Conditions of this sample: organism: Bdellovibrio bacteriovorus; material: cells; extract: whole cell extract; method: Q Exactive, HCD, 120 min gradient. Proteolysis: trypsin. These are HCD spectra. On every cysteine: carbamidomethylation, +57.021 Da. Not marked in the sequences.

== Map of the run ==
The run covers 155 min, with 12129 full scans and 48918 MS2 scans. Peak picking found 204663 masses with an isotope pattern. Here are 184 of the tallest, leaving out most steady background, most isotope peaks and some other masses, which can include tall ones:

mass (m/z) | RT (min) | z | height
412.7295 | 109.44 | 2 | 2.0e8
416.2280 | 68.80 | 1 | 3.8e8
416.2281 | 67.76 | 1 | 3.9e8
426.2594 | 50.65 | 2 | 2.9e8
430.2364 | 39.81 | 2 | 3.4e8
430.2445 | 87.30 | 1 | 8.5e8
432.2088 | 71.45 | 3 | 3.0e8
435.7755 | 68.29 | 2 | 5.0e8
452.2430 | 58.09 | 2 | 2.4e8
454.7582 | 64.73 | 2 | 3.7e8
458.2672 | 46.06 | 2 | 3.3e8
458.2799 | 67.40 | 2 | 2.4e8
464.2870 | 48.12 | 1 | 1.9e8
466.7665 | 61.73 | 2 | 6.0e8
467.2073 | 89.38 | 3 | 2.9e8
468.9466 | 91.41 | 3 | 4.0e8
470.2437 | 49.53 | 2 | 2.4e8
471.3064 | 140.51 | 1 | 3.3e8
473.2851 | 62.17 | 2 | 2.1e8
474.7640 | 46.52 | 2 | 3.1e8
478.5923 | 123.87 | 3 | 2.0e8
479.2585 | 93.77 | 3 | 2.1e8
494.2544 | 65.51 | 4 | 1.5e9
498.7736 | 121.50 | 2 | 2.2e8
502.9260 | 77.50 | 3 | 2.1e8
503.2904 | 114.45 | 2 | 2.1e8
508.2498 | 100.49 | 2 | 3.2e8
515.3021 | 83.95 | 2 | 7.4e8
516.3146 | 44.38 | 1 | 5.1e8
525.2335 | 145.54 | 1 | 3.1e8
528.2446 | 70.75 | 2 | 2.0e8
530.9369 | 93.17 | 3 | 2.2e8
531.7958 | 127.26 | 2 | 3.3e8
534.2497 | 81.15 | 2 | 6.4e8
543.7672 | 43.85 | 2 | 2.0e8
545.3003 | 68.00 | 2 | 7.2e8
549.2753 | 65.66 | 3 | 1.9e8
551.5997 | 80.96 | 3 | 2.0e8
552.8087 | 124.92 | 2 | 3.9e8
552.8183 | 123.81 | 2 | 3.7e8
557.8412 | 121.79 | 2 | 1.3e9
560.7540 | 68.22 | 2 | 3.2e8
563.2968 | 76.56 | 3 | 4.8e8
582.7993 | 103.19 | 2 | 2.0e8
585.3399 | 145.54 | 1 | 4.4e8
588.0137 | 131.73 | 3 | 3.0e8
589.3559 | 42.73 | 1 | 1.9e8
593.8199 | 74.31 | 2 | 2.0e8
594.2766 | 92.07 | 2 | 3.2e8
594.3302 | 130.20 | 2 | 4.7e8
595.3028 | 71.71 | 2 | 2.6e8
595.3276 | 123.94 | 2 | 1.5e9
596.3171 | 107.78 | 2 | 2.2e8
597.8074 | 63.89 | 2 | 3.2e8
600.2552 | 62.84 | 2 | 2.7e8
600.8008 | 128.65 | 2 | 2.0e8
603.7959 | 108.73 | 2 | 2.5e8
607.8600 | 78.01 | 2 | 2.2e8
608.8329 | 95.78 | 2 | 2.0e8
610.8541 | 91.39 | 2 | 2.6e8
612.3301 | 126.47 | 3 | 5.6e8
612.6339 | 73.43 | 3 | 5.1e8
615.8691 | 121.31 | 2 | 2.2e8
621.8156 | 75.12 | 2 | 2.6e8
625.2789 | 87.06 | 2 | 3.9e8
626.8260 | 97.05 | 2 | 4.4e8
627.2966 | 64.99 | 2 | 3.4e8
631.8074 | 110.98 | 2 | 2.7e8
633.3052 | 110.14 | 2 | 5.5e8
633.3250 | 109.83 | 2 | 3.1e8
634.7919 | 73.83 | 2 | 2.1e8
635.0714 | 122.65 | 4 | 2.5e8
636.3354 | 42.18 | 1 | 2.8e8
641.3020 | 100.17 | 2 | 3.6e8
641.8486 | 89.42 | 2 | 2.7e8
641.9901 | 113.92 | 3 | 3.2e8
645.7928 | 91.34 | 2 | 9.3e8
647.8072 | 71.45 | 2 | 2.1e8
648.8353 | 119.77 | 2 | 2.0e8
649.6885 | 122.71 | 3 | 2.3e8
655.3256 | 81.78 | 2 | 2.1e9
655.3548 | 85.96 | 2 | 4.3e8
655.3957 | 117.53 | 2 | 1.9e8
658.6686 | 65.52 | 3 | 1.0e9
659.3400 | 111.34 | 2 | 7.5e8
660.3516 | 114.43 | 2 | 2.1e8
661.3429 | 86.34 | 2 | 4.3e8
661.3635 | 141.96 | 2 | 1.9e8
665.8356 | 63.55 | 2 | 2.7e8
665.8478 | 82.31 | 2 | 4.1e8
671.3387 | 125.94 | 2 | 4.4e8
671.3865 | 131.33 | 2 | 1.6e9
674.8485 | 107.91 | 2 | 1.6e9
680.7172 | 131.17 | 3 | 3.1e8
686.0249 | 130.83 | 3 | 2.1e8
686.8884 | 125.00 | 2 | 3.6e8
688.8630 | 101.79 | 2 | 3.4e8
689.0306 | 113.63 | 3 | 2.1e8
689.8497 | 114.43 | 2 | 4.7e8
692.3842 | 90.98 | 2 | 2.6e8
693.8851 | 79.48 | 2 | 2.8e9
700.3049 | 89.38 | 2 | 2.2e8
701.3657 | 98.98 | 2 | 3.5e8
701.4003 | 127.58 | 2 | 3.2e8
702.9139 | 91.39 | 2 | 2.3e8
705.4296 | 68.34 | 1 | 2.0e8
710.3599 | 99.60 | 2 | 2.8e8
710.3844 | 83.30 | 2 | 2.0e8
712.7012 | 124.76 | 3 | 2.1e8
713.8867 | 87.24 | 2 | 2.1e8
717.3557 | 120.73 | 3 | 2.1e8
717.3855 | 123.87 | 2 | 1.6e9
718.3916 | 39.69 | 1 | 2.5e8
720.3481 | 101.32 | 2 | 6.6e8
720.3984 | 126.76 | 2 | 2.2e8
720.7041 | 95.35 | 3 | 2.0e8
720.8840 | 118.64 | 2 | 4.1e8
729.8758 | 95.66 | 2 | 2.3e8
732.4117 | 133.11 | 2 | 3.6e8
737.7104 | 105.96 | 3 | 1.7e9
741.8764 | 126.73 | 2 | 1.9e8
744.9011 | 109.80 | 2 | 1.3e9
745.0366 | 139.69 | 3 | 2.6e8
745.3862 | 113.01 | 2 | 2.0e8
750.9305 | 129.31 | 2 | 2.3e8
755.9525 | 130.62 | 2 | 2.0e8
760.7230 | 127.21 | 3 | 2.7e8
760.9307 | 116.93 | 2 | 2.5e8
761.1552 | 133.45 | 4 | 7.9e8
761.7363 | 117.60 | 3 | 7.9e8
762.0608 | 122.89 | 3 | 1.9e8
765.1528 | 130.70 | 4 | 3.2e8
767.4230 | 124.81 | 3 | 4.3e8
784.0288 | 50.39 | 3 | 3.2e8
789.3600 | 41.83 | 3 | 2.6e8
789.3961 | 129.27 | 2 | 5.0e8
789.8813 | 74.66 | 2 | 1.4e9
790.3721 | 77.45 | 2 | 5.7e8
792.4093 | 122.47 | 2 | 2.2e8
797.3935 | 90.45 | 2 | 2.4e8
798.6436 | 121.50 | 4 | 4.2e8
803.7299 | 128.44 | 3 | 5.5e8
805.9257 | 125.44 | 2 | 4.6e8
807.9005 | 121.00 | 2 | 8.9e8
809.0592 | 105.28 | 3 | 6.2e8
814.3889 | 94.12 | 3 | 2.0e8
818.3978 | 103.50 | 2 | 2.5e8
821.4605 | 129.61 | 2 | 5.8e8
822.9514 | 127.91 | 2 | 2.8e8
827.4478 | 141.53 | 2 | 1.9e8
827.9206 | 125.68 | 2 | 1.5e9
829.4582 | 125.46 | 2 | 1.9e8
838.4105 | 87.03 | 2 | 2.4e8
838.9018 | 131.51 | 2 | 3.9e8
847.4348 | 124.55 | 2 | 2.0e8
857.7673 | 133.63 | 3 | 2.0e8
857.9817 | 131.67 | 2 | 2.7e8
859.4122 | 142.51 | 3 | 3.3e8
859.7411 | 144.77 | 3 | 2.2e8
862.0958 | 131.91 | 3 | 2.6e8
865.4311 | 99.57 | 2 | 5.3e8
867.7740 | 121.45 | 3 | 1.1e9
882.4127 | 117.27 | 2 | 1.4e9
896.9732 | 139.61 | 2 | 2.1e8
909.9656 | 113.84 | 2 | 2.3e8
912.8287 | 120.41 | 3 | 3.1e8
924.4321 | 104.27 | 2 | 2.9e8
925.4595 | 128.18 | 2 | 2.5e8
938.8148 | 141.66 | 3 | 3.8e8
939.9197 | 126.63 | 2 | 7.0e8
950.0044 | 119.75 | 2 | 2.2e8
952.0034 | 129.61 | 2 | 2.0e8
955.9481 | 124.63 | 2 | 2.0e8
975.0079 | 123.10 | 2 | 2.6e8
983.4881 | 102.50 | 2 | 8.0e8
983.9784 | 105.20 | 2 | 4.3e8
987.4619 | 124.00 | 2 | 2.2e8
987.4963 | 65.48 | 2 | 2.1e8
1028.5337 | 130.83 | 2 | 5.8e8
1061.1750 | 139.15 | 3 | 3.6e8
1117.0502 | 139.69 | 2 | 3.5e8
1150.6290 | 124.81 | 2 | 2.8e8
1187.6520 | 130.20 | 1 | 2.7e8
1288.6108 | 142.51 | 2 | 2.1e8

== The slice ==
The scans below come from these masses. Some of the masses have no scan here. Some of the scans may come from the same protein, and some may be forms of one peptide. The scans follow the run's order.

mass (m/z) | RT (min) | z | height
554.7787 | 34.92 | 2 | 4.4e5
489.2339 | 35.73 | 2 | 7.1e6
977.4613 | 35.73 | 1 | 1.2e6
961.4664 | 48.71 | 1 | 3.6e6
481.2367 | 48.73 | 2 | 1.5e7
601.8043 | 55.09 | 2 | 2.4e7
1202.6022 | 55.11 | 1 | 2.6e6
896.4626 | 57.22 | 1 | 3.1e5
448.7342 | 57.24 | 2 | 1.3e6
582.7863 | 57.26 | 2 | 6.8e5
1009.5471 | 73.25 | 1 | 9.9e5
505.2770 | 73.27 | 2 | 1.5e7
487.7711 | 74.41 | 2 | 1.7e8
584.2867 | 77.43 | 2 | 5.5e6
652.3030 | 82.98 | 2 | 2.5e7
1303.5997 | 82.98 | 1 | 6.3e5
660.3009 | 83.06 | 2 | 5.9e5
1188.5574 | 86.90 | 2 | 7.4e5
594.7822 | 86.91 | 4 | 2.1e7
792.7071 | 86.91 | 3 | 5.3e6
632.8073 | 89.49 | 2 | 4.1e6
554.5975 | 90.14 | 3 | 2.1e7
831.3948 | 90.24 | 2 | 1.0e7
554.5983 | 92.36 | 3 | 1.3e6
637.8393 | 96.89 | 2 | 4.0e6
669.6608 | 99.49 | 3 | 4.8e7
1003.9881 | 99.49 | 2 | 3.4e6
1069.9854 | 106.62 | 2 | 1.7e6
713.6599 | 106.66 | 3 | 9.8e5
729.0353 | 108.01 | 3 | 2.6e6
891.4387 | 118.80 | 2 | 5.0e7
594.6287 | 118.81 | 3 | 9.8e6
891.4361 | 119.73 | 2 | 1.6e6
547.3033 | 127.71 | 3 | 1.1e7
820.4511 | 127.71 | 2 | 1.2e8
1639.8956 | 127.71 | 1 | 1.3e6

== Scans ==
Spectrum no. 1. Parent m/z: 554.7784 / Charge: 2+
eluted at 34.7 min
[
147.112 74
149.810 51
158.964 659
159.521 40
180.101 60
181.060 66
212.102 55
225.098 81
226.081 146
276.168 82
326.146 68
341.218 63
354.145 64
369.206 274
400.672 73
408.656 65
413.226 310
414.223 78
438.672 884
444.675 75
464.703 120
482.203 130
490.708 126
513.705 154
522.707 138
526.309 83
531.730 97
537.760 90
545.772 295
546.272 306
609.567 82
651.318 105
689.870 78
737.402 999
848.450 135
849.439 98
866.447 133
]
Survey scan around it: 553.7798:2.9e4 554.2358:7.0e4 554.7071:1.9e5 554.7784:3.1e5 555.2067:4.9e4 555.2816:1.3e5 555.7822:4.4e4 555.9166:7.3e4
Sequence: QNEPNIHTR [0.99]
Source protein: PA14 domain-containing protein (Bd3184, Q6MIH4)
Peaks accounted for: y2 = 276.168, y3 = 413.226, y4 = 526.309, y6 = 737.402, y6(2+) = 369.206, y7 = 866.447, b2-H2O = 225.098, b2-NH3 = 226.081, precursor-H2O(2+) = 545.772, int. PN = 212.102, precursor-H2O(2+) M+1 = 546.272

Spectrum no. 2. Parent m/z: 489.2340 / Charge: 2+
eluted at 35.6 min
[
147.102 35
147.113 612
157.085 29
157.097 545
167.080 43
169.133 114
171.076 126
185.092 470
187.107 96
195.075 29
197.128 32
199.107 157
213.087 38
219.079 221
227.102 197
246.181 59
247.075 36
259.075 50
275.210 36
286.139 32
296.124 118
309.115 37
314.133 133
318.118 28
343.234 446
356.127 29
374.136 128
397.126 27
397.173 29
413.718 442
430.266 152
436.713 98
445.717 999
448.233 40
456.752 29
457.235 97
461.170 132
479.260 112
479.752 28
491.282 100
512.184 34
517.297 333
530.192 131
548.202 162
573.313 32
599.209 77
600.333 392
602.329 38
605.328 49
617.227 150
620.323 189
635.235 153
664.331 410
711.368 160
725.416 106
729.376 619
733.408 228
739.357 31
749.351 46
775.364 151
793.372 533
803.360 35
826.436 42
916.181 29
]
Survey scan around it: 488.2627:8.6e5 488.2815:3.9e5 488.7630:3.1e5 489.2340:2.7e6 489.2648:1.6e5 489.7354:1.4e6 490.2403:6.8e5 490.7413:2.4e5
Sequence: SPEM(ox)SSPVK [0.99]
Source protein: PA14 domain-containing protein (Bd3184, Q6MIH4)
Peaks accounted for: y1 = 147.113, y2 = 246.181, y3 = 343.234, y4 = 430.266, y5 = 517.297, y6 = 664.331, y7 = 793.372, y8(2+) = 445.717, b2 = 185.092, b3 = 314.133, b4 = 461.170, b5 = 548.202, b6 = 635.235, y6-CH4SO = 600.333, y7-CH4SO = 729.376, y7-H2O = 775.364, y8-CH4SO(2+) = 413.718, y8-H2O(2+) = 436.713, b2-H2O = 167.080, b3-H2O = 296.124, b4-CH4SO = 397.173, b5-H2O = 530.192, b6-H2O = 617.227, a2 = 157.097, a3 = 286.139, precursor-CH4SO(2+) = 457.235, int. PV-CO = 169.133, int. PV = 197.128, int. PE-CO = 199.107, int. PE = 227.102, int. PEM(ox)-H2O = 356.127, int. PEM(ox) = 374.136

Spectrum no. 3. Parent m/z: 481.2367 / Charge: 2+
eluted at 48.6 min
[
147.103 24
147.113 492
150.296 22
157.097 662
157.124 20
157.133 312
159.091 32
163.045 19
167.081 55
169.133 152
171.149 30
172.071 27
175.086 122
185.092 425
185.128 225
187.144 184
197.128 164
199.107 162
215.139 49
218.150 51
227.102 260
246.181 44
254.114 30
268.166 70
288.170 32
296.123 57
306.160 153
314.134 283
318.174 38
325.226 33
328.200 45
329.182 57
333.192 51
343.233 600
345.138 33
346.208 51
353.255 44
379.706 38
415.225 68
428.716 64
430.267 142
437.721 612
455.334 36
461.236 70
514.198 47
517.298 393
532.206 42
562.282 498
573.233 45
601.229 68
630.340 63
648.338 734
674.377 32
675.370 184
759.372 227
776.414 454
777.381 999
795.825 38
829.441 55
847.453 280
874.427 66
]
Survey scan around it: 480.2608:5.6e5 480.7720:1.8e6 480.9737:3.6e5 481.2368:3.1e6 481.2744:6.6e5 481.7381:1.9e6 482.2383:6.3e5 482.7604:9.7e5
Relative to scan 2, this peptide measures about 15.99 Da lighter. The peaks in common include that scan's b2, b3, y1, y2, y3, y4 and y5. Shifted by that mass, divided by the ion's charge: scan 2's b5 to 532.206, y6 to 648.338, y7 to 777.381, y8(2+) to 437.721.
Sequence: SPEMSSPVK [0.99]
Source protein: PA14 domain-containing protein (Bd3184, Q6MIH4)
Peaks accounted for: y1 = 147.113, y2 = 246.181, y3 = 343.233, y4 = 430.267, y5 = 517.298, y6 = 648.338, y7 = 777.381, y8 = 874.427, y8(2+) = 437.721, b2 = 185.092, b3 = 314.134, b5 = 532.206, y3-H2O = 325.226, y7-H2O = 759.372, y8-H2O(2+) = 428.716, b2-H2O = 167.081, b3-H2O = 296.123, b5-H2O = 514.198, b6-H2O = 601.229, a2 = 157.097, int. PV-CO = 169.133, int. PV = 197.128, int. PE-CO = 199.107, int. PE = 227.102
Probably co-isolated: IATITDQAK, 2+, precursor 480.77. Ions: b2 = 185.128, y2 = 218.150, y3 = 346.208, y4 = 461.236, y5 = 562.282, y6 = 675.370, y7 = 776.414, y8 = 847.453

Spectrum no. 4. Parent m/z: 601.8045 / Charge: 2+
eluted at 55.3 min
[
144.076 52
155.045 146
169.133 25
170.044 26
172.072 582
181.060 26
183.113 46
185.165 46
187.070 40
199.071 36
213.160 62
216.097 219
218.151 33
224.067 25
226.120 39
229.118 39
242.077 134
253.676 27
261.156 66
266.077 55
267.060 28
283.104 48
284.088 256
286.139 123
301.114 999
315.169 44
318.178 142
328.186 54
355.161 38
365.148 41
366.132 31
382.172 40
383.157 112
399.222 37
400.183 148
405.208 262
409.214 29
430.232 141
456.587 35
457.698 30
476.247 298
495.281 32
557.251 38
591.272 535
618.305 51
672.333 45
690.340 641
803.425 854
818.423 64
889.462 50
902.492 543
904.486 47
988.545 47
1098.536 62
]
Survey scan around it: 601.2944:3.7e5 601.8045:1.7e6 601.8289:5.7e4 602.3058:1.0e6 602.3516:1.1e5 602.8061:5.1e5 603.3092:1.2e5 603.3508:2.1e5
Sequence: NGEVLVDASGNK [0.99]
Source protein: PA14 domain-containing protein (Bd3184, Q6MIH4)
Peaks accounted for: y2 = 261.156, y3 = 318.178, y4 = 405.208, y5 = 476.247, y6 = 591.272, y7 = 690.340, y8 = 803.425, y9 = 902.492, b2 = 172.072, b3 = 301.114, b4 = 400.183, y7-H2O = 672.333, b2-NH3 = 155.045, b3-H2O = 283.104, b3-NH3 = 284.088, b4-H2O = 382.172, b4-NH3 = 383.157, a2 = 144.076, int. VL-CO = 185.165, int. GE = 187.070, int. VL = 213.160, int. ASG = 216.097, int. EV = 229.118, int. GEV = 286.139, int. LVD = 328.186, int. GEVL = 399.222

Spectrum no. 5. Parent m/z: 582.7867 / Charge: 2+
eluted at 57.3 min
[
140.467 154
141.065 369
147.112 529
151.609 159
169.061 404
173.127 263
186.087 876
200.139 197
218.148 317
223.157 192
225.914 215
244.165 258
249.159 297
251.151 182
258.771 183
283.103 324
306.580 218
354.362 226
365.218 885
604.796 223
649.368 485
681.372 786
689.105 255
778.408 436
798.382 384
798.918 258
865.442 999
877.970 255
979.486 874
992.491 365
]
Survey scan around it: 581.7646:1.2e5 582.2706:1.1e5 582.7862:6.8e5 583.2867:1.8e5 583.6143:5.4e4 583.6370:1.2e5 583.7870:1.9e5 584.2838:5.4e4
Sequence: ANNSENGLFAK [0.99]
Source protein: PA14 domain-containing protein (Bd3184, Q6MIH4)
Peaks accounted for: y1 = 147.112, y2 = 218.148, y3 = 365.218, y6 = 649.368, y7 = 778.408, y8 = 865.442, y9 = 979.486, b2 = 186.087, y2-H2O = 200.139, b2-NH3 = 169.061, b3-NH3 = 283.103

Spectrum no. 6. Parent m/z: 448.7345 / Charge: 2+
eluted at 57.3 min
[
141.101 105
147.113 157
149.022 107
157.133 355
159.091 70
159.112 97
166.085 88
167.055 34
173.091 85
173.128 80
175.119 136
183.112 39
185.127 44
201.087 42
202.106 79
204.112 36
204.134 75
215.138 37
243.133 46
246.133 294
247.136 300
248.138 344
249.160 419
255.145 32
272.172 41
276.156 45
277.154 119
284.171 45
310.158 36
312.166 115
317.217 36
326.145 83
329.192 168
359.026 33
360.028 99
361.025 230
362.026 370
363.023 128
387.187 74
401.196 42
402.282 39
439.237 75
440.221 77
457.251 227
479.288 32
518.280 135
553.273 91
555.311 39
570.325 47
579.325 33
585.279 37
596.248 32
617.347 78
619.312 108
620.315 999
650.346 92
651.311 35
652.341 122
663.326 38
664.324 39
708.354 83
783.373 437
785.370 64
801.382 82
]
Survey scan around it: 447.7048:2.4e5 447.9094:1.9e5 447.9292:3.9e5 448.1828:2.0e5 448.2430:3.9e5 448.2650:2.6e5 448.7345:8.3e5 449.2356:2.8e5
Sequence: LYYQGPR [0.99]
Source protein: PA14 domain-containing protein (Bd3184, Q6MIH4)
Peaks accounted for: y1 = 175.119, y2 = 272.172, y3 = 329.192, y4 = 457.251, y5 = 620.315, y6 = 783.373, b2 = 277.154, b3 = 440.221, y2-NH3 = 255.145, y3-NH3 = 312.166, y4-H2O = 439.237, a2 = 249.160

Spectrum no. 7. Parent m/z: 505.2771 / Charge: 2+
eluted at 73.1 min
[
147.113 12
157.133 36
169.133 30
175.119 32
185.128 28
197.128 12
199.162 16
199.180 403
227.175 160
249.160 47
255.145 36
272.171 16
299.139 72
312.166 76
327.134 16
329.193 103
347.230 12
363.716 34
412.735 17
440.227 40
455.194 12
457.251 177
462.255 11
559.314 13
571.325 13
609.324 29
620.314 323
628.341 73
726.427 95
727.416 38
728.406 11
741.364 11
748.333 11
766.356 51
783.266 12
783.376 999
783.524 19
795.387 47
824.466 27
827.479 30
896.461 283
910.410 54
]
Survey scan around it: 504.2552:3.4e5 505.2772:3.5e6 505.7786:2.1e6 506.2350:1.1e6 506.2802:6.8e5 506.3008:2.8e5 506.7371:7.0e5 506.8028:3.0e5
Relative to scan 6, this peptide measures about 113.09 Da heavier. The peaks in common include that scan's y1, y2, y3, y4, y5 and y6.
Sequence: ILYYQGPR [0.99]
Source protein: PA14 domain-containing protein (Bd3184, Q6MIH4)
Peaks accounted for: y1 = 175.119, y2 = 272.171, y3 = 329.193, y4 = 457.251, y5 = 620.314, y6 = 783.376, y7 = 896.461, b2 = 227.175, y2-NH3 = 255.145, y3-NH3 = 312.166, y4-NH3 = 440.227, y6-NH3 = 766.356, a2 = 199.180, int. YY-CO = 299.139, int. YY = 327.134, int. YYQ = 455.194

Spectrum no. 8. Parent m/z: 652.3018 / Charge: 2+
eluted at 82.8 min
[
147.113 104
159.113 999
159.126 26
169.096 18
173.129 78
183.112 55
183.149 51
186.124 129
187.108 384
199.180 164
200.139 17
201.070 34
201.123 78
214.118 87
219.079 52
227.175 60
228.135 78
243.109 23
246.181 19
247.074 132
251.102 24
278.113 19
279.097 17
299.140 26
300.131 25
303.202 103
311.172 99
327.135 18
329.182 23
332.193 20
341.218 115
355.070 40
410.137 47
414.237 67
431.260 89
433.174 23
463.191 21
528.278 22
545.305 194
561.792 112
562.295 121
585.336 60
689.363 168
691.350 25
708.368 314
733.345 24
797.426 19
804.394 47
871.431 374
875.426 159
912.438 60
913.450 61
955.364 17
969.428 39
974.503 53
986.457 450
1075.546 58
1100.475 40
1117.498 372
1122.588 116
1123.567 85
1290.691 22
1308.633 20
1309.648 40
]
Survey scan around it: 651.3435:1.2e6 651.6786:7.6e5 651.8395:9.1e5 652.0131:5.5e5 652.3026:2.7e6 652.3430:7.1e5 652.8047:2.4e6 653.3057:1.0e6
Sequence: SVMDYYNQGVK [0.99]
Source protein: PA14 domain-containing protein (Bd3184, Q6MIH4)
Peaks accounted for: y1 = 147.113, y2 = 246.181, y3 = 303.202, y4 = 431.260, y5 = 545.305, y6 = 708.368, y7 = 871.431, y8 = 986.457, y9 = 1117.498, b2 = 187.108, b4 = 433.174, y4-NH3 = 414.237, y5-NH3 = 528.278, y8-NH3 = 969.428, y9-NH3 = 1100.475, b2-H2O = 169.096, a2 = 159.113, int. MD-CO = 219.079, int. NQ = 243.109, int. MD = 247.074, int. DY-CO = 251.102, int. YN = 278.113, int. DY = 279.097, int. YY-CO = 299.140, int. NQG = 300.131, int. YY = 327.135, int. MDY = 410.137, int. YNQG = 463.191

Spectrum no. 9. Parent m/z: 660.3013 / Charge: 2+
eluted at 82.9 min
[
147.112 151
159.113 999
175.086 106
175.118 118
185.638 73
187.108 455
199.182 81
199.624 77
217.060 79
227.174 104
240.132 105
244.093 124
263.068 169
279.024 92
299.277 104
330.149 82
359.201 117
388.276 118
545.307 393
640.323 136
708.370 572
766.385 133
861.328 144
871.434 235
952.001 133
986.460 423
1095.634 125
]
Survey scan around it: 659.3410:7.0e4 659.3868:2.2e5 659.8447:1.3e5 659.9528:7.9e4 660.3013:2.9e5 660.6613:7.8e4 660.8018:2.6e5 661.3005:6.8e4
Relative to scan 8, the neutral mass is about 16.00 Da heavier. Recurring here: scan 8's b2, y1, y5, y6, y7 and y8.
Sequence: SVM(ox)DYYNQGVK [0.99]
Source protein: PA14 domain-containing protein (Bd3184, Q6MIH4)
Peaks accounted for: y1 = 147.112, y5 = 545.307, y6 = 708.370, y7 = 871.434, y8 = 986.460, b2 = 187.108, a2 = 159.113, int. M(ox)D = 263.068

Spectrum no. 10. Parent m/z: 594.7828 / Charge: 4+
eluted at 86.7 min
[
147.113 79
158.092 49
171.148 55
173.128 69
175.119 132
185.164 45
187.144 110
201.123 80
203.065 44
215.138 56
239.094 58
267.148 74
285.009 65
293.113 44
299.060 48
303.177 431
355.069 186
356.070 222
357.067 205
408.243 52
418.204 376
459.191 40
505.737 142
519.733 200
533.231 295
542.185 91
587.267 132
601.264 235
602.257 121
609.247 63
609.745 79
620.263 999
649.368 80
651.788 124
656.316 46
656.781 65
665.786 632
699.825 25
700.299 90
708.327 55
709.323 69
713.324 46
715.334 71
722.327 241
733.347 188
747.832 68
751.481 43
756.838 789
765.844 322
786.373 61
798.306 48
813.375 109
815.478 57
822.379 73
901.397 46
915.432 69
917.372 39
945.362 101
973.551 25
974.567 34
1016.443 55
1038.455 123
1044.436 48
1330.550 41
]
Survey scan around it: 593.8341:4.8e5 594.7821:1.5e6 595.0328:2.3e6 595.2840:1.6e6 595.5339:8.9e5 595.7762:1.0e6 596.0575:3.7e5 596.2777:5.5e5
Sequence: LSDQDREGHYEISLLSDDGAR [0.99]
Source protein: PA14 domain-containing protein (Bd3184, Q6MIH4)
Peaks accounted for: y1 = 175.119, y3 = 303.177, y4 = 418.204, y5 = 533.231, y6 = 620.263, y7 = 733.347, b2 = 201.123, b6 = 715.334, b8 = 901.397, b9 = 1038.455, b9(2+) = 519.733, b10(2+) = 601.264, b11(2+) = 665.786, b12(2+) = 722.327, b13(2+) = 765.844, b14(2+) = 822.379, y1-NH3 = 158.092, y6-H2O = 602.257, b11-H2O(2+) = 656.781, b12-H2O(2+) = 713.324, b13-H2O(2+) = 756.838, b14-H2O(2+) = 813.375, a2 = 173.128, int. SD = 203.065, int. YE = 293.113

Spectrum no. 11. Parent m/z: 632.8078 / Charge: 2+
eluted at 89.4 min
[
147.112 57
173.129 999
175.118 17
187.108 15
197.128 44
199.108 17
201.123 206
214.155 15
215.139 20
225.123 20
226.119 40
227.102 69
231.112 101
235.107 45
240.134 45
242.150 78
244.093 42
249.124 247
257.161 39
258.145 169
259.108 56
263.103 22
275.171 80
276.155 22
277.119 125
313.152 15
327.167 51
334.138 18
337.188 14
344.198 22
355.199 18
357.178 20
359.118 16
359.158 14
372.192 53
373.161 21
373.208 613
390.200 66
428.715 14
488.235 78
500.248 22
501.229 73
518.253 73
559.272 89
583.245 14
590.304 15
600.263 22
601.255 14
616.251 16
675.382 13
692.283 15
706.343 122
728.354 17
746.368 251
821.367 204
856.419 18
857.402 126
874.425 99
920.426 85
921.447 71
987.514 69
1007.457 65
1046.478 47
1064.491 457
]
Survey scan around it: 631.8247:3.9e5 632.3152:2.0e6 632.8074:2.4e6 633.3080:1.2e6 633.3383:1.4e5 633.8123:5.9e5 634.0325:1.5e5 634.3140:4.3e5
Sequence: SIGSVDFADPEK [0.99]
Source protein: PA14 domain-containing protein (Bd3184, Q6MIH4)
Peaks accounted for: y1 = 147.112, y2 = 276.155, y3 = 373.208, y4 = 488.235, y7 = 821.367, y10 = 1064.491, b2 = 201.123, b3 = 258.145, b6 = 559.272, b7 = 706.343, y3-H2O = 355.199, y10-H2O = 1046.478, b3-H2O = 240.134, b4-H2O = 327.167, a2 = 173.129, int. SV = 187.108, int. PE-CO = 199.108, int. PE = 227.102, int. DF-CO = 235.107, int. DF = 263.103, int. DFA = 334.138, int. GSVD = 359.158

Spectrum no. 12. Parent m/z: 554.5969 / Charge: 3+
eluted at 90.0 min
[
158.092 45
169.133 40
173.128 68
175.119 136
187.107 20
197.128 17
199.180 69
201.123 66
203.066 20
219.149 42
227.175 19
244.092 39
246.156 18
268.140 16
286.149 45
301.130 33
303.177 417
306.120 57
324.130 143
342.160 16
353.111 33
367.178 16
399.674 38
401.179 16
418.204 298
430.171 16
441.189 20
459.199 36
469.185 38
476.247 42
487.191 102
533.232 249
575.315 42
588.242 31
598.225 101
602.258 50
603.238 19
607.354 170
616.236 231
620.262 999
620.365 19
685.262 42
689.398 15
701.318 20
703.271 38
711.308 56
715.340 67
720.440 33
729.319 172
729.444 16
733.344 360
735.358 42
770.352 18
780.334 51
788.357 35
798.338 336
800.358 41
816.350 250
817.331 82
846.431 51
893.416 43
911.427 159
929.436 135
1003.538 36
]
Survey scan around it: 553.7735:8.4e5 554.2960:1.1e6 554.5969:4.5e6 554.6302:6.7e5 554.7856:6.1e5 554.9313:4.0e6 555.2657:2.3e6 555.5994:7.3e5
Against scan 10, this peptide measures about 714.33 Da lighter. The peaks in common include scan 10's y1, y3, y4, y5, y6 and y7. Shifted by that mass: that scan's b9 to 324.130 (b3 here).
Sequence: EGHYEISLLSDDGAR [0.99]
Source protein: PA14 domain-containing protein (Bd3184, Q6MIH4)
Peaks accounted for: y1 = 175.119, y2 = 246.156, y3 = 303.177, y4 = 418.204, y5 = 533.232, y6 = 620.262, y7 = 733.344, y7(2+) = 367.178, y8 = 846.431, b3 = 324.130, b4 = 487.191, b5 = 616.236, b6 = 729.319, b7 = 816.350, b8 = 929.436, y1-NH3 = 158.092, y3-NH3 = 286.149, y4-NH3 = 401.179, y6-H2O = 602.258, y6-NH3 = 603.238, y7-H2O = 715.340, b3-H2O = 306.120, b4-H2O = 469.185, b5-H2O = 598.225, b6-H2O = 711.308, b7-H2O = 798.338, b7-H2O(2+) = 399.674, b8-H2O = 911.427, a4 = 459.199, a5 = 588.242, a7 = 788.357, int. IS-CO = 173.128, int. LL-CO = 199.180, int. IS = 201.123, int. SD = 203.066, int. LL = 227.175, int. DGA = 244.092, int. HY = 301.130, int. HYE = 430.171

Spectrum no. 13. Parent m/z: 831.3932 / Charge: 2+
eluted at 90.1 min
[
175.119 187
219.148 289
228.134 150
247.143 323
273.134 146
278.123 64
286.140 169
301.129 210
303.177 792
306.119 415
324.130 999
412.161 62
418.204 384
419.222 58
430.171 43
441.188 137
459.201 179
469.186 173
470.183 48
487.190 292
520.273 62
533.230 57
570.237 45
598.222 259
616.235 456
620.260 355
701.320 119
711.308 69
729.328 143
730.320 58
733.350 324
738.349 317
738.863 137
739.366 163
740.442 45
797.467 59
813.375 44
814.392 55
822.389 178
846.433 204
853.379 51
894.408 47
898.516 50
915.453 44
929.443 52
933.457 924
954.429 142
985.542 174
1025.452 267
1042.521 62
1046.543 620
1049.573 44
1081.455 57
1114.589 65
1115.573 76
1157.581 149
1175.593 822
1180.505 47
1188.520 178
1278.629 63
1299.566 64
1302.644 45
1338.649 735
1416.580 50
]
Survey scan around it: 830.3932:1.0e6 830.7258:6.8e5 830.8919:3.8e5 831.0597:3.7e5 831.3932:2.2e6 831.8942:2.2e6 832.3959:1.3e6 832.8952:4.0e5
The same neutral mass as scan 12, in a different charge state and at about the same time. Shared peaks include that scan's b8, y1, y3, y4, y5, y6, y7 and y8.
Sequence: EGHYEISLLSDDGAR [0.99]
Source protein: PA14 domain-containing protein (Bd3184, Q6MIH4)
Peaks accounted for: y1 = 175.119, y3 = 303.177, y4 = 418.204, y5 = 533.230, y6 = 620.260, y7 = 733.350, y8 = 846.433, y9 = 933.457, y10 = 1046.543, y11 = 1175.593, y12 = 1338.649, y13(2+) = 738.349, b3 = 324.130, b4 = 487.190, b5 = 616.235, b6 = 729.328, b8 = 929.443, b9 = 1042.521, y9-H2O = 915.453, y11-H2O = 1157.581, b3-H2O = 306.119, b4-H2O = 469.186, b5-H2O = 598.222, b6-H2O = 711.308, a4 = 459.201, a6 = 701.320, precursor-H2O(2+) = 822.389, int. HY-CO = 273.134, int. HY = 301.129, int. HYE-H2O = 412.161, int. HYE = 430.171
Probably co-isolated: VADVYESTGPNIIQR, 2+, precursor 831.43. Ions: b3 = 286.140, y6 = 740.442, y9 = 985.542, y10 = 1114.589

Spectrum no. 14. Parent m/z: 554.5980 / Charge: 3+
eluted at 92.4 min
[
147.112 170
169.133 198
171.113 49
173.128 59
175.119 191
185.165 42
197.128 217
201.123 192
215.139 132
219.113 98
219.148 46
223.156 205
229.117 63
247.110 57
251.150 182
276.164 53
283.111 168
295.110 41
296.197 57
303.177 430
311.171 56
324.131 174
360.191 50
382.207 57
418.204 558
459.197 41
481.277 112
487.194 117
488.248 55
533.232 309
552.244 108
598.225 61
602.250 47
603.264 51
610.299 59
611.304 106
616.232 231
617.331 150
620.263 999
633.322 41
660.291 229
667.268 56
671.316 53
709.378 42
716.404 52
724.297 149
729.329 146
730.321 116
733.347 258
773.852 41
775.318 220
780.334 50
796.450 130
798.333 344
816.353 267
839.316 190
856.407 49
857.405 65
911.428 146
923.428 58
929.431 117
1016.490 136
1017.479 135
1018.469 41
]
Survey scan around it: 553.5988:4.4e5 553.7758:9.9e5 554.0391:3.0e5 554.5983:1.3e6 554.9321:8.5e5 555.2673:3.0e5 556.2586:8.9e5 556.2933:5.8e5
The same neutral mass as scan 13, at another charge, but 2 min later. Recurring here: that scan's b5, b8, y1, y3, y4, y5, y6 and y7.
Sequence: EGHYEISLLSDDGAR [0.99]
Source protein: PA14 domain-containing protein (Bd3184, Q6MIH4)
Peaks accounted for: y1 = 175.119, y3 = 303.177, y4 = 418.204, y5 = 533.232, y6 = 620.263, y7 = 733.347, b3 = 324.131, b4 = 487.194, b5 = 616.232, b7 = 816.353, b8 = 929.431, y6-H2O = 602.250, b5-H2O = 598.225, b7-H2O = 798.333, b8-H2O = 911.428, a4 = 459.197, int. IS-CO = 173.128, int. IS = 201.123

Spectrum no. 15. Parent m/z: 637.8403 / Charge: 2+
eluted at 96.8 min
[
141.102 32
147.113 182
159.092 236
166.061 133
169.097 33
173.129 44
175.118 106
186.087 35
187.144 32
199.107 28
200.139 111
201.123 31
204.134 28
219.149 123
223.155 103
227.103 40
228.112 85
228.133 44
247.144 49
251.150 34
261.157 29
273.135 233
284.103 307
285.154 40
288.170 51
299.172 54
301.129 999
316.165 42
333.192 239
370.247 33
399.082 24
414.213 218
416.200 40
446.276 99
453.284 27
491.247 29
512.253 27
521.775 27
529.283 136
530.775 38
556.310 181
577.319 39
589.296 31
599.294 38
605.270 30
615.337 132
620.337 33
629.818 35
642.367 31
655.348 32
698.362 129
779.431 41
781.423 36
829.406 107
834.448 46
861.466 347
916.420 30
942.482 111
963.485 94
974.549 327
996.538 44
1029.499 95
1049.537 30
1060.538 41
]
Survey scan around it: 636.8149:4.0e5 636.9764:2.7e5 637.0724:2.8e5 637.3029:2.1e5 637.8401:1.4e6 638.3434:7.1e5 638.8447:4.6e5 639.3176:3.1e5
Sequence: YHIANVMLWK [0.85]; or YHIANVMIWK [0.10]
Source protein: PA14 domain-containing protein (Bd3184, Q6MIH4)
Peaks accounted for under the best match: y1 = 147.113, y2 = 333.192, y3 = 446.276, y4 = 577.319, y7 = 861.466, y8 = 974.549, y9(2+) = 556.310, b2 = 301.129, b3 = 414.213, b5 = 599.294, b6 = 698.362, b7 = 829.406, b8 = 942.482, y2-NH3 = 316.165, a2 = 273.135, int. AN = 186.087, int. HI-CO = 223.155, int. HI = 251.150, int. ANV = 285.154, int. IAN = 299.172, int. ANVM = 416.200, immonium W = 159.092

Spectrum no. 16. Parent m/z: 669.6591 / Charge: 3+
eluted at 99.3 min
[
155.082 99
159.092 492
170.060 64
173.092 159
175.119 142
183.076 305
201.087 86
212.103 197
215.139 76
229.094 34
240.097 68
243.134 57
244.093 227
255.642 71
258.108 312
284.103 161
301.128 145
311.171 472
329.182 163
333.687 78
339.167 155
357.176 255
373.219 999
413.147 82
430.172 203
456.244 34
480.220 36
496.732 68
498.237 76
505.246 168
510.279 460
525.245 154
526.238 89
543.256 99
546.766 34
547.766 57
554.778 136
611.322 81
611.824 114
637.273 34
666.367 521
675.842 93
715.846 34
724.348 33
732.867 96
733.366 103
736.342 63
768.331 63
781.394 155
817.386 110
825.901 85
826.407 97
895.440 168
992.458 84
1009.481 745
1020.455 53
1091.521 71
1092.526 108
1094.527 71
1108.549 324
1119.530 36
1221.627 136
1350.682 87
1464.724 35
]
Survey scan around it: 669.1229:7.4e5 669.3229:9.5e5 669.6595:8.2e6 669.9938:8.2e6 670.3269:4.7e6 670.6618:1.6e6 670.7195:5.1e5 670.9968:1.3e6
Sequence: EAGVWNELVNNDGVHPTR [0.99]
Source protein: PA14 domain-containing protein (Bd3184, Q6MIH4)
Peaks accounted for: y1 = 175.119, y3 = 373.219, y4 = 510.279, y4(2+) = 255.642, y6 = 666.367, y6(2+) = 333.687, y7 = 781.394, y8 = 895.440, y9 = 1009.481, y9(2+) = 505.246, y10 = 1108.549, y10(2+) = 554.778, y11 = 1221.627, y11(2+) = 611.322, y12 = 1350.682, y12(2+) = 675.842, y13 = 1464.724, y13(2+) = 732.867, y14(2+) = 825.901, b2 = 201.087, b3 = 258.108, b4 = 357.176, b5 = 543.256, y9-NH3 = 992.458, y9-NH3(2+) = 496.732, y10-NH3 = 1091.521, y13-NH3(2+) = 724.348, y14-NH3(2+) = 817.386, b2-H2O = 183.076, b3-H2O = 240.097, b4-H2O = 339.167, b5-H2O = 525.245, b7-H2O = 768.331, b10-H2O = 1094.527, a2 = 173.092, a4 = 329.182, int. EL-CO = 215.139, int. NN = 229.094, int. EL = 243.134, int. NE = 244.093, int. WN = 301.128, int. WNE = 430.172, int. NELV = 456.244, immonium W = 159.092, y11(2+) M+1 = 611.824, y13(2+) M+1 = 733.366, y14(2+) M+1 = 826.407

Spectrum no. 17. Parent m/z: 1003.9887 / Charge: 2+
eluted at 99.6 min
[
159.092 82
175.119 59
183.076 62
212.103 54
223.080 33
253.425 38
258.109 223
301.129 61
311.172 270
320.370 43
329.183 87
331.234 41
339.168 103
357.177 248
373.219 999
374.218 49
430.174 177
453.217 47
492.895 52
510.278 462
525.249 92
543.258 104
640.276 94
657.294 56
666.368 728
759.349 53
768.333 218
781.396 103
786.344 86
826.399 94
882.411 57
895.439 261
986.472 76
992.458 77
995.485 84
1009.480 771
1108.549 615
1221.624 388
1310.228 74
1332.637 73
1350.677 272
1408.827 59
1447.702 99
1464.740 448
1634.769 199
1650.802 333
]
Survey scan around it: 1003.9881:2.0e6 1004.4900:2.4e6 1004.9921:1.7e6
Same neutral mass as scan 16, at another charge and at about the same time. The peaks in common include scan 16's y4, y6, y7, y8, y9, y10, y11 and y12.
Sequence: EAGVWNELVNNDGVHPTR [0.99]
Source protein: PA14 domain-containing protein (Bd3184, Q6MIH4)
Peaks accounted for: y1 = 175.119, y3 = 373.219, y4 = 510.278, y6 = 666.368, y7 = 781.396, y8 = 895.439, y9 = 1009.480, y10 = 1108.549, y11 = 1221.624, y12 = 1350.677, y14 = 1650.802, b3 = 258.109, b4 = 357.177, b5 = 543.258, b6 = 657.294, b7 = 786.344, b15 = 1634.769, y9-NH3 = 992.458, y13-NH3 = 1447.702, b2-H2O = 183.076, b4-H2O = 339.168, b5-H2O = 525.249, b6-NH3 = 640.276, b7-H2O = 768.333, a4 = 329.183, precursor-NH3(2+) = 995.485, int. WN = 301.129, int. WNE = 430.174, immonium W = 159.092

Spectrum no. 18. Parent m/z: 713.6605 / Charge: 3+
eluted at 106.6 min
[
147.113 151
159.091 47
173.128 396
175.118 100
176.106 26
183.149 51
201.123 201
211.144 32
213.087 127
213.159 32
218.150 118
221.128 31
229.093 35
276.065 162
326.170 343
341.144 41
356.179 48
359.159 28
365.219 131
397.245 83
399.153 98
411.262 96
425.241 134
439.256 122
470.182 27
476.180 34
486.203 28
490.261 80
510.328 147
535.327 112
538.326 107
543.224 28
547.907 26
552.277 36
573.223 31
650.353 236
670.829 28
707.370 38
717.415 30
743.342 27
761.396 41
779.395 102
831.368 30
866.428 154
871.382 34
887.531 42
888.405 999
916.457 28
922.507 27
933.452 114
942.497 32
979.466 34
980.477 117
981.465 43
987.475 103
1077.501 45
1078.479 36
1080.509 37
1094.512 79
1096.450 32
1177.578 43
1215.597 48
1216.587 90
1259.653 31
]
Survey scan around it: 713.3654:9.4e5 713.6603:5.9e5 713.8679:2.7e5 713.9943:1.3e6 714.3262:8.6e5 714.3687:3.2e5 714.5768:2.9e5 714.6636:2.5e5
Compared with scan 5, the neutral mass is about 974.40 Da heavier. The peaks in common include that scan's y1, y2 and y3.
Sequence: TVCDPLGSGSANNSEN(deam)GLFAK [0.99]
Source protein: PA14 domain-containing protein (Bd3184, Q6MIH4)
Peaks accounted for: y1 = 147.113, y2 = 218.150, y3 = 365.219, y5 = 535.327, y6 = 650.353, y7 = 779.395, y8 = 866.428, y9 = 980.477, y10 = 1094.512, b2 = 201.123, b4 = 476.180, b7 = 743.342, y7-H2O = 761.396, y10-NH3 = 1077.501, a2 = 173.128, int. DPL = 326.170, int. CDPL = 486.203

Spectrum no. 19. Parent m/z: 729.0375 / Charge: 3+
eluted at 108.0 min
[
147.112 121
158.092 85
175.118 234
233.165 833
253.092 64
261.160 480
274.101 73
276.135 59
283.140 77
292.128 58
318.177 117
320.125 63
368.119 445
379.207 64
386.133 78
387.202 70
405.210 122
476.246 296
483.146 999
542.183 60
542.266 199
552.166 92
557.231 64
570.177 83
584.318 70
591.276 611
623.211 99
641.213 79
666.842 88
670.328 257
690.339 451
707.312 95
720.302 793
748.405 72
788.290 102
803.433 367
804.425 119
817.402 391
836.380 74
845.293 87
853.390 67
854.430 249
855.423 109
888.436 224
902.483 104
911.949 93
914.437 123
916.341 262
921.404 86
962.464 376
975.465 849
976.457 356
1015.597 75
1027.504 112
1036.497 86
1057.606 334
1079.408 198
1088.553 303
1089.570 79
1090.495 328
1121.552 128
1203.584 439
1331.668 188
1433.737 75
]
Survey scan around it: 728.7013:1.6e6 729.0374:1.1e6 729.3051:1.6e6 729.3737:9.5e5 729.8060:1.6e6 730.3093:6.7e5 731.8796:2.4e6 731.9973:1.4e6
Sequence: IFTDGFATKN(deam)GEVLVDASGNK selected as M+1 [0.90]
Source protein: PA14 domain-containing protein (Bd3184, Q6MIH4)
Peaks accounted for: y1 = 147.112, y3 = 318.177, y4 = 405.210, y5 = 476.246, y6 = 591.276, y7 = 690.339, y8 = 803.433, y9 = 902.483, y11 = 1088.553, y12 = 1203.584, y13 = 1331.668, y17(2+) = 854.430, y18(2+) = 911.949, b2 = 261.160, b19(2+) = 962.464, y4-H2O = 387.202, y16-NH3(2+) = 817.402, y20-NH3(2+) = 1027.504, a2 = 233.165, int. TDG = 274.101, int. GFA = 276.135, int. DGF = 320.125

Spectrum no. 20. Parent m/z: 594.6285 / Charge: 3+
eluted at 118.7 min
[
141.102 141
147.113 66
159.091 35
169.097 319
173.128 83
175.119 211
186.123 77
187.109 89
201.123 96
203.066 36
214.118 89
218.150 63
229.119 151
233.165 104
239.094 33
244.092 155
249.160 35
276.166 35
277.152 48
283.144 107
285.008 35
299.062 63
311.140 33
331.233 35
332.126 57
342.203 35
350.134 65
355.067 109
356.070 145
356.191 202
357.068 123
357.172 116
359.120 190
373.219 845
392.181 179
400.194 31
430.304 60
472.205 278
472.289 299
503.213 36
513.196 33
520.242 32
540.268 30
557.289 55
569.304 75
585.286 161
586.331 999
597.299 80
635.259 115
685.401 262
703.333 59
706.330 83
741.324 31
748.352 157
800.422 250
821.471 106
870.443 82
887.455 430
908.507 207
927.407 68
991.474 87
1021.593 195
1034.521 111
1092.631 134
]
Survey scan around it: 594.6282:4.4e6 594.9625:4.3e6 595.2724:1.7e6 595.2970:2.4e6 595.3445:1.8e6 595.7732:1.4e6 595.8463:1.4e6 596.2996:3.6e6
Sequence: LDQDLYFSDVNVPTR [0.99]
Source protein: PA14 domain-containing protein (Bd3184, Q6MIH4)
Peaks accounted for: y1 = 175.119, y2 = 276.166, y3 = 373.219, y4 = 472.289, y5 = 586.331, y6 = 685.401, y7 = 800.422, y8 = 887.455, y9 = 1034.521, b2 = 229.119, b3 = 357.172, b4 = 472.205, b5 = 585.286, b6 = 748.352, y3-NH3 = 356.191, y5-NH3 = 569.304, y8-NH3 = 870.443, a2 = 201.123, a5 = 557.289, int. VN-CO = 186.123, int. SD = 203.066, int. VN = 214.118, int. DQ = 244.092, int. YF-CO = 283.144, int. YF = 311.140, int. FSD-H2O = 332.126, int. FSD = 350.134, int. DQD = 359.120, int. DLY = 392.181, int. YFSD = 513.196, int. QDLY = 520.242

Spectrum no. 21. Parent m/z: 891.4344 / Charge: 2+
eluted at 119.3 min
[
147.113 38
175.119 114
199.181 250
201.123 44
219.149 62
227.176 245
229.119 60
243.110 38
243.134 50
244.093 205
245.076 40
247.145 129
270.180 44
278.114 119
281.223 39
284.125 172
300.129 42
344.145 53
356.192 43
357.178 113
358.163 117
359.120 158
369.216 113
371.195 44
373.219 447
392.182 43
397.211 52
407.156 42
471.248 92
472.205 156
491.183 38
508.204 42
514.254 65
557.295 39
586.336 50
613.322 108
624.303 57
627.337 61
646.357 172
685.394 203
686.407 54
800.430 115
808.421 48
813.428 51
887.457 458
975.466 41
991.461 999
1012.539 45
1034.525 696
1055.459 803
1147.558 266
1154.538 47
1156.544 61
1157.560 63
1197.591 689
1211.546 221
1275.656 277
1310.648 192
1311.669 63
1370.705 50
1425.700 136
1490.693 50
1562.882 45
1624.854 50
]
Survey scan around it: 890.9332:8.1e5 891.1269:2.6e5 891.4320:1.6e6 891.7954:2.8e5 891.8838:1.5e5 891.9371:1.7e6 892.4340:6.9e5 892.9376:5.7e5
The same neutral mass as scan 20, in a different charge state. Recurring here: scan 20's b4, y1, y3, y5, y6, y7, y8 and y9.
Sequence: LDQDLYFSDVNVPTR [0.90]
Source protein: PA14 domain-containing protein (Bd3184, Q6MIH4)
Peaks accounted for: y1 = 175.119, y3 = 373.219, y5 = 586.336, y6 = 685.394, y7 = 800.430, y8 = 887.457, y9 = 1034.525, y10 = 1197.591, y12 = 1425.700, b2 = 229.119, b3 = 357.178, b4 = 472.205, y3-NH3 = 356.192, a2 = 201.123, int. DQD = 359.120, int. DLY = 392.182

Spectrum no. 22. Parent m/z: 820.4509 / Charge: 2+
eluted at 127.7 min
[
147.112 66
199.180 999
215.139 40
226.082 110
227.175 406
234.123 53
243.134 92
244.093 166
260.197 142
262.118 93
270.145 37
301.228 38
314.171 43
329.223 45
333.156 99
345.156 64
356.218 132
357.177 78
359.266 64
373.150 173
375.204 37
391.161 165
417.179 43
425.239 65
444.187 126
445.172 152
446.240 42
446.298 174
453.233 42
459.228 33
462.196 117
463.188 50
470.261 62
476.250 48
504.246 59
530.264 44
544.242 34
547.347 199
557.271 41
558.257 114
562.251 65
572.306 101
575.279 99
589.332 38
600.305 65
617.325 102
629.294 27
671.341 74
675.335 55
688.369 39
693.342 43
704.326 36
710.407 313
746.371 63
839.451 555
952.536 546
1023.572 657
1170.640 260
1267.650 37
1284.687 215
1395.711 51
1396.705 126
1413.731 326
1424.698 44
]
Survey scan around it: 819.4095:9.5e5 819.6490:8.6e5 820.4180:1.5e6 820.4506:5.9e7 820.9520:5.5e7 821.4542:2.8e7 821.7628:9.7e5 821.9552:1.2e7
Sequence: LIENFAIEYTSVLK [0.99]
Source protein: PA14 domain-containing protein (Bd3184, Q6MIH4)
Peaks accounted for: y1 = 147.112, y2 = 260.197, y3 = 359.266, y4 = 446.298, y5 = 547.347, y6 = 710.407, y7 = 839.451, y8 = 952.536, y9 = 1023.572, y10 = 1170.640, y11 = 1284.687, y12 = 1413.731, b2 = 227.175, b3 = 356.218, b4 = 470.261, b5 = 617.325, b6 = 688.369, y11-NH3 = 1267.650, y12-H2O = 1395.711, y12-NH3 = 1396.705, b4-NH3 = 453.233, b5-NH3 = 600.305, b6-NH3 = 671.341, a2 = 199.180, a5 = 589.332, int. IE-CO = 215.139, int. EN-H2O = 226.082, int. NF-CO = 234.123, int. IE = 243.134, int. EN = 244.093, int. NF = 262.118, int. AIE = 314.171, int. NFA = 333.156, int. IEN = 357.177, int. ENF-H2O = 373.150, int. ENF = 391.161, int. NFAI = 446.240, int. ENFA = 462.196, int. IENF = 504.246

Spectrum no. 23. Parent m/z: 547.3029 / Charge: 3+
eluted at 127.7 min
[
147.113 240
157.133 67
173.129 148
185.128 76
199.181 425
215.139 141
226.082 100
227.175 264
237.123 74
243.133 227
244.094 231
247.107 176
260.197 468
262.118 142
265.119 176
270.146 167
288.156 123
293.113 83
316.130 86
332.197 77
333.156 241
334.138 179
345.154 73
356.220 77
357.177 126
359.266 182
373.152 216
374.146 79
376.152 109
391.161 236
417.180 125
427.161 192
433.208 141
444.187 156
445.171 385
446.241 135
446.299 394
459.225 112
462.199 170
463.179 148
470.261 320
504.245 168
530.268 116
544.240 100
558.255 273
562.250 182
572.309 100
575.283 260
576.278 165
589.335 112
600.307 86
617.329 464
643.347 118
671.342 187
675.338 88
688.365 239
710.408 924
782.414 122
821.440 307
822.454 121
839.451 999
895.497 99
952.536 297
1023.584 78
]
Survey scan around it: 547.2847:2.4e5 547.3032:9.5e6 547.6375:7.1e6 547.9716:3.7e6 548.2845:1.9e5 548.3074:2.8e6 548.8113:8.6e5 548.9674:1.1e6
The same neutral mass as scan 22, in a different charge state and at about the same time. Shared peaks include scan 22's b6, y1, y2, y3, y4, y6, y7 and y8.
Sequence: LIENFAIEYTSVLK [0.99]
Source protein: PA14 domain-containing protein (Bd3184, Q6MIH4)
Peaks accounted for: y1 = 147.113, y2 = 260.197, y3 = 359.266, y4 = 446.299, y6 = 710.408, y7 = 839.451, y8 = 952.536, b2 = 227.175, b3 = 356.220, b4 = 470.261, b5 = 617.329, b6 = 688.365, y4-NH3(2+) = 215.139, y7-H2O = 821.440, b5-NH3 = 600.307, b6-NH3 = 671.342, a2 = 199.181, a5 = 589.335, int. AI-CO = 157.133, int. AI = 185.128, int. EN-H2O = 226.082, int. YT-CO = 237.123, int. IE = 243.133, int. EN = 244.094, int. YT-H2O = 247.107, int. NF = 262.118, int. YT = 265.119, int. TSV-H2O = 270.146, int. TSV = 288.156, int. EY = 293.113, int. FAI = 332.197, int. NFA = 333.156, int. IEN = 357.177, int. ENF-H2O = 373.152, int. ENF = 391.161, int. NFAI = 446.241, int. ENFA = 462.199, int. IENF = 504.245

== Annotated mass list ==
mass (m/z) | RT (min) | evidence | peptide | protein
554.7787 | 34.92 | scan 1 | QNEPNIHTR | PA14 domain-containing protein (Q6MIH4)
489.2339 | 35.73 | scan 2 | SPEM(ox)SSPVK | PA14 domain-containing protein (Q6MIH4)
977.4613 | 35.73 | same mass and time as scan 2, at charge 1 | SPEM(ox)SSPVK | PA14 domain-containing protein (Q6MIH4)
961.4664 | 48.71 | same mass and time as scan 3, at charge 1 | SPEMSSPVK | PA14 domain-containing protein (Q6MIH4)
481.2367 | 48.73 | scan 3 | SPEMSSPVK | PA14 domain-containing protein (Q6MIH4)
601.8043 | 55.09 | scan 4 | NGEVLVDASGNK | PA14 domain-containing protein (Q6MIH4)
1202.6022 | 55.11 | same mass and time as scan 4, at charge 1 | NGEVLVDASGNK | PA14 domain-containing protein (Q6MIH4)
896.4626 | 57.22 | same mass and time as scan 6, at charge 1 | LYYQGPR | PA14 domain-containing protein (Q6MIH4)
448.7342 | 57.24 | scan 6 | LYYQGPR | PA14 domain-containing protein (Q6MIH4)
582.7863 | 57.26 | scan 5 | ANNSENGLFAK | PA14 domain-containing protein (Q6MIH4)
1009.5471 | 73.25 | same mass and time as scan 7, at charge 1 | ILYYQGPR | PA14 domain-containing protein (Q6MIH4)
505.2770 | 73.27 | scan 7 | ILYYQGPR | PA14 domain-containing protein (Q6MIH4)
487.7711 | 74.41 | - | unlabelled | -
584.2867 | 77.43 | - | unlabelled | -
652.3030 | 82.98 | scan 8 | SVMDYYNQGVK | PA14 domain-containing protein (Q6MIH4)
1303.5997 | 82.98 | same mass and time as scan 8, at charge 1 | SVMDYYNQGVK | PA14 domain-containing protein (Q6MIH4)
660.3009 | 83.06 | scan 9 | SVM(ox)DYYNQGVK | PA14 domain-containing protein (Q6MIH4)
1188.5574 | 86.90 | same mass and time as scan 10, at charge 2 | LSDQDREGHYEISLLSDDGAR | PA14 domain-containing protein (Q6MIH4)
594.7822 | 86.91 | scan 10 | LSDQDREGHYEISLLSDDGAR | PA14 domain-containing protein (Q6MIH4)
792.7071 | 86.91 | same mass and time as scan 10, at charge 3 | LSDQDREGHYEISLLSDDGAR | PA14 domain-containing protein (Q6MIH4)
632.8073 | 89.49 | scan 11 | SIGSVDFADPEK | PA14 domain-containing protein (Q6MIH4)
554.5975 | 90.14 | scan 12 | EGHYEISLLSDDGAR | PA14 domain-containing protein (Q6MIH4)
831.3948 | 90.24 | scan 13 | EGHYEISLLSDDGAR | PA14 domain-containing protein (Q6MIH4)
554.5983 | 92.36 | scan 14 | EGHYEISLLSDDGAR | PA14 domain-containing protein (Q6MIH4)
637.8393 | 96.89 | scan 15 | YHIANVMLWK | PA14 domain-containing protein (Q6MIH4)
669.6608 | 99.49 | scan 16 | EAGVWNELVNNDGVHPTR | PA14 domain-containing protein (Q6MIH4)
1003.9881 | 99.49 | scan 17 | EAGVWNELVNNDGVHPTR | PA14 domain-containing protein (Q6MIH4)
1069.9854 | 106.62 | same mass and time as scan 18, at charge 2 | TVCDPLGSGSANNSEN(deam)GLFAK | PA14 domain-containing protein (Q6MIH4)
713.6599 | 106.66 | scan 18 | TVCDPLGSGSANNSEN(deam)GLFAK | PA14 domain-containing protein (Q6MIH4)
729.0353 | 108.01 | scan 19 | IFTDGFATKN(deam)GEVLVDASGNK selected as M+1 | PA14 domain-containing protein (Q6MIH4)
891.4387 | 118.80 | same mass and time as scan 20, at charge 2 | LDQDLYFSDVNVPTR | PA14 domain-containing protein (Q6MIH4)
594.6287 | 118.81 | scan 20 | LDQDLYFSDVNVPTR | PA14 domain-containing protein (Q6MIH4)
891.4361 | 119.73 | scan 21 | LDQDLYFSDVNVPTR | PA14 domain-containing protein (Q6MIH4)
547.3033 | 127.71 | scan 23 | LIENFAIEYTSVLK | PA14 domain-containing protein (Q6MIH4)
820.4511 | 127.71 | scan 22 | LIENFAIEYTSVLK | PA14 domain-containing protein (Q6MIH4)
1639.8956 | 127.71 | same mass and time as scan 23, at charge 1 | LIENFAIEYTSVLK | PA14 domain-containing protein (Q6MIH4)

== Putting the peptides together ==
- Scans 1, 2, 3, 4, 5, 6, 7, 8, 9, 10, 11, 12, 13, 14, 15, 16, 17, 18, 19, 20, 21, 22 and 23: 16 peptides of PA14 domain-containing protein (Bd3184, Q6MIH4). These scans cover residues 21-29, 50-82, 87-177, 182-199 and 219-236 of its 392 residues.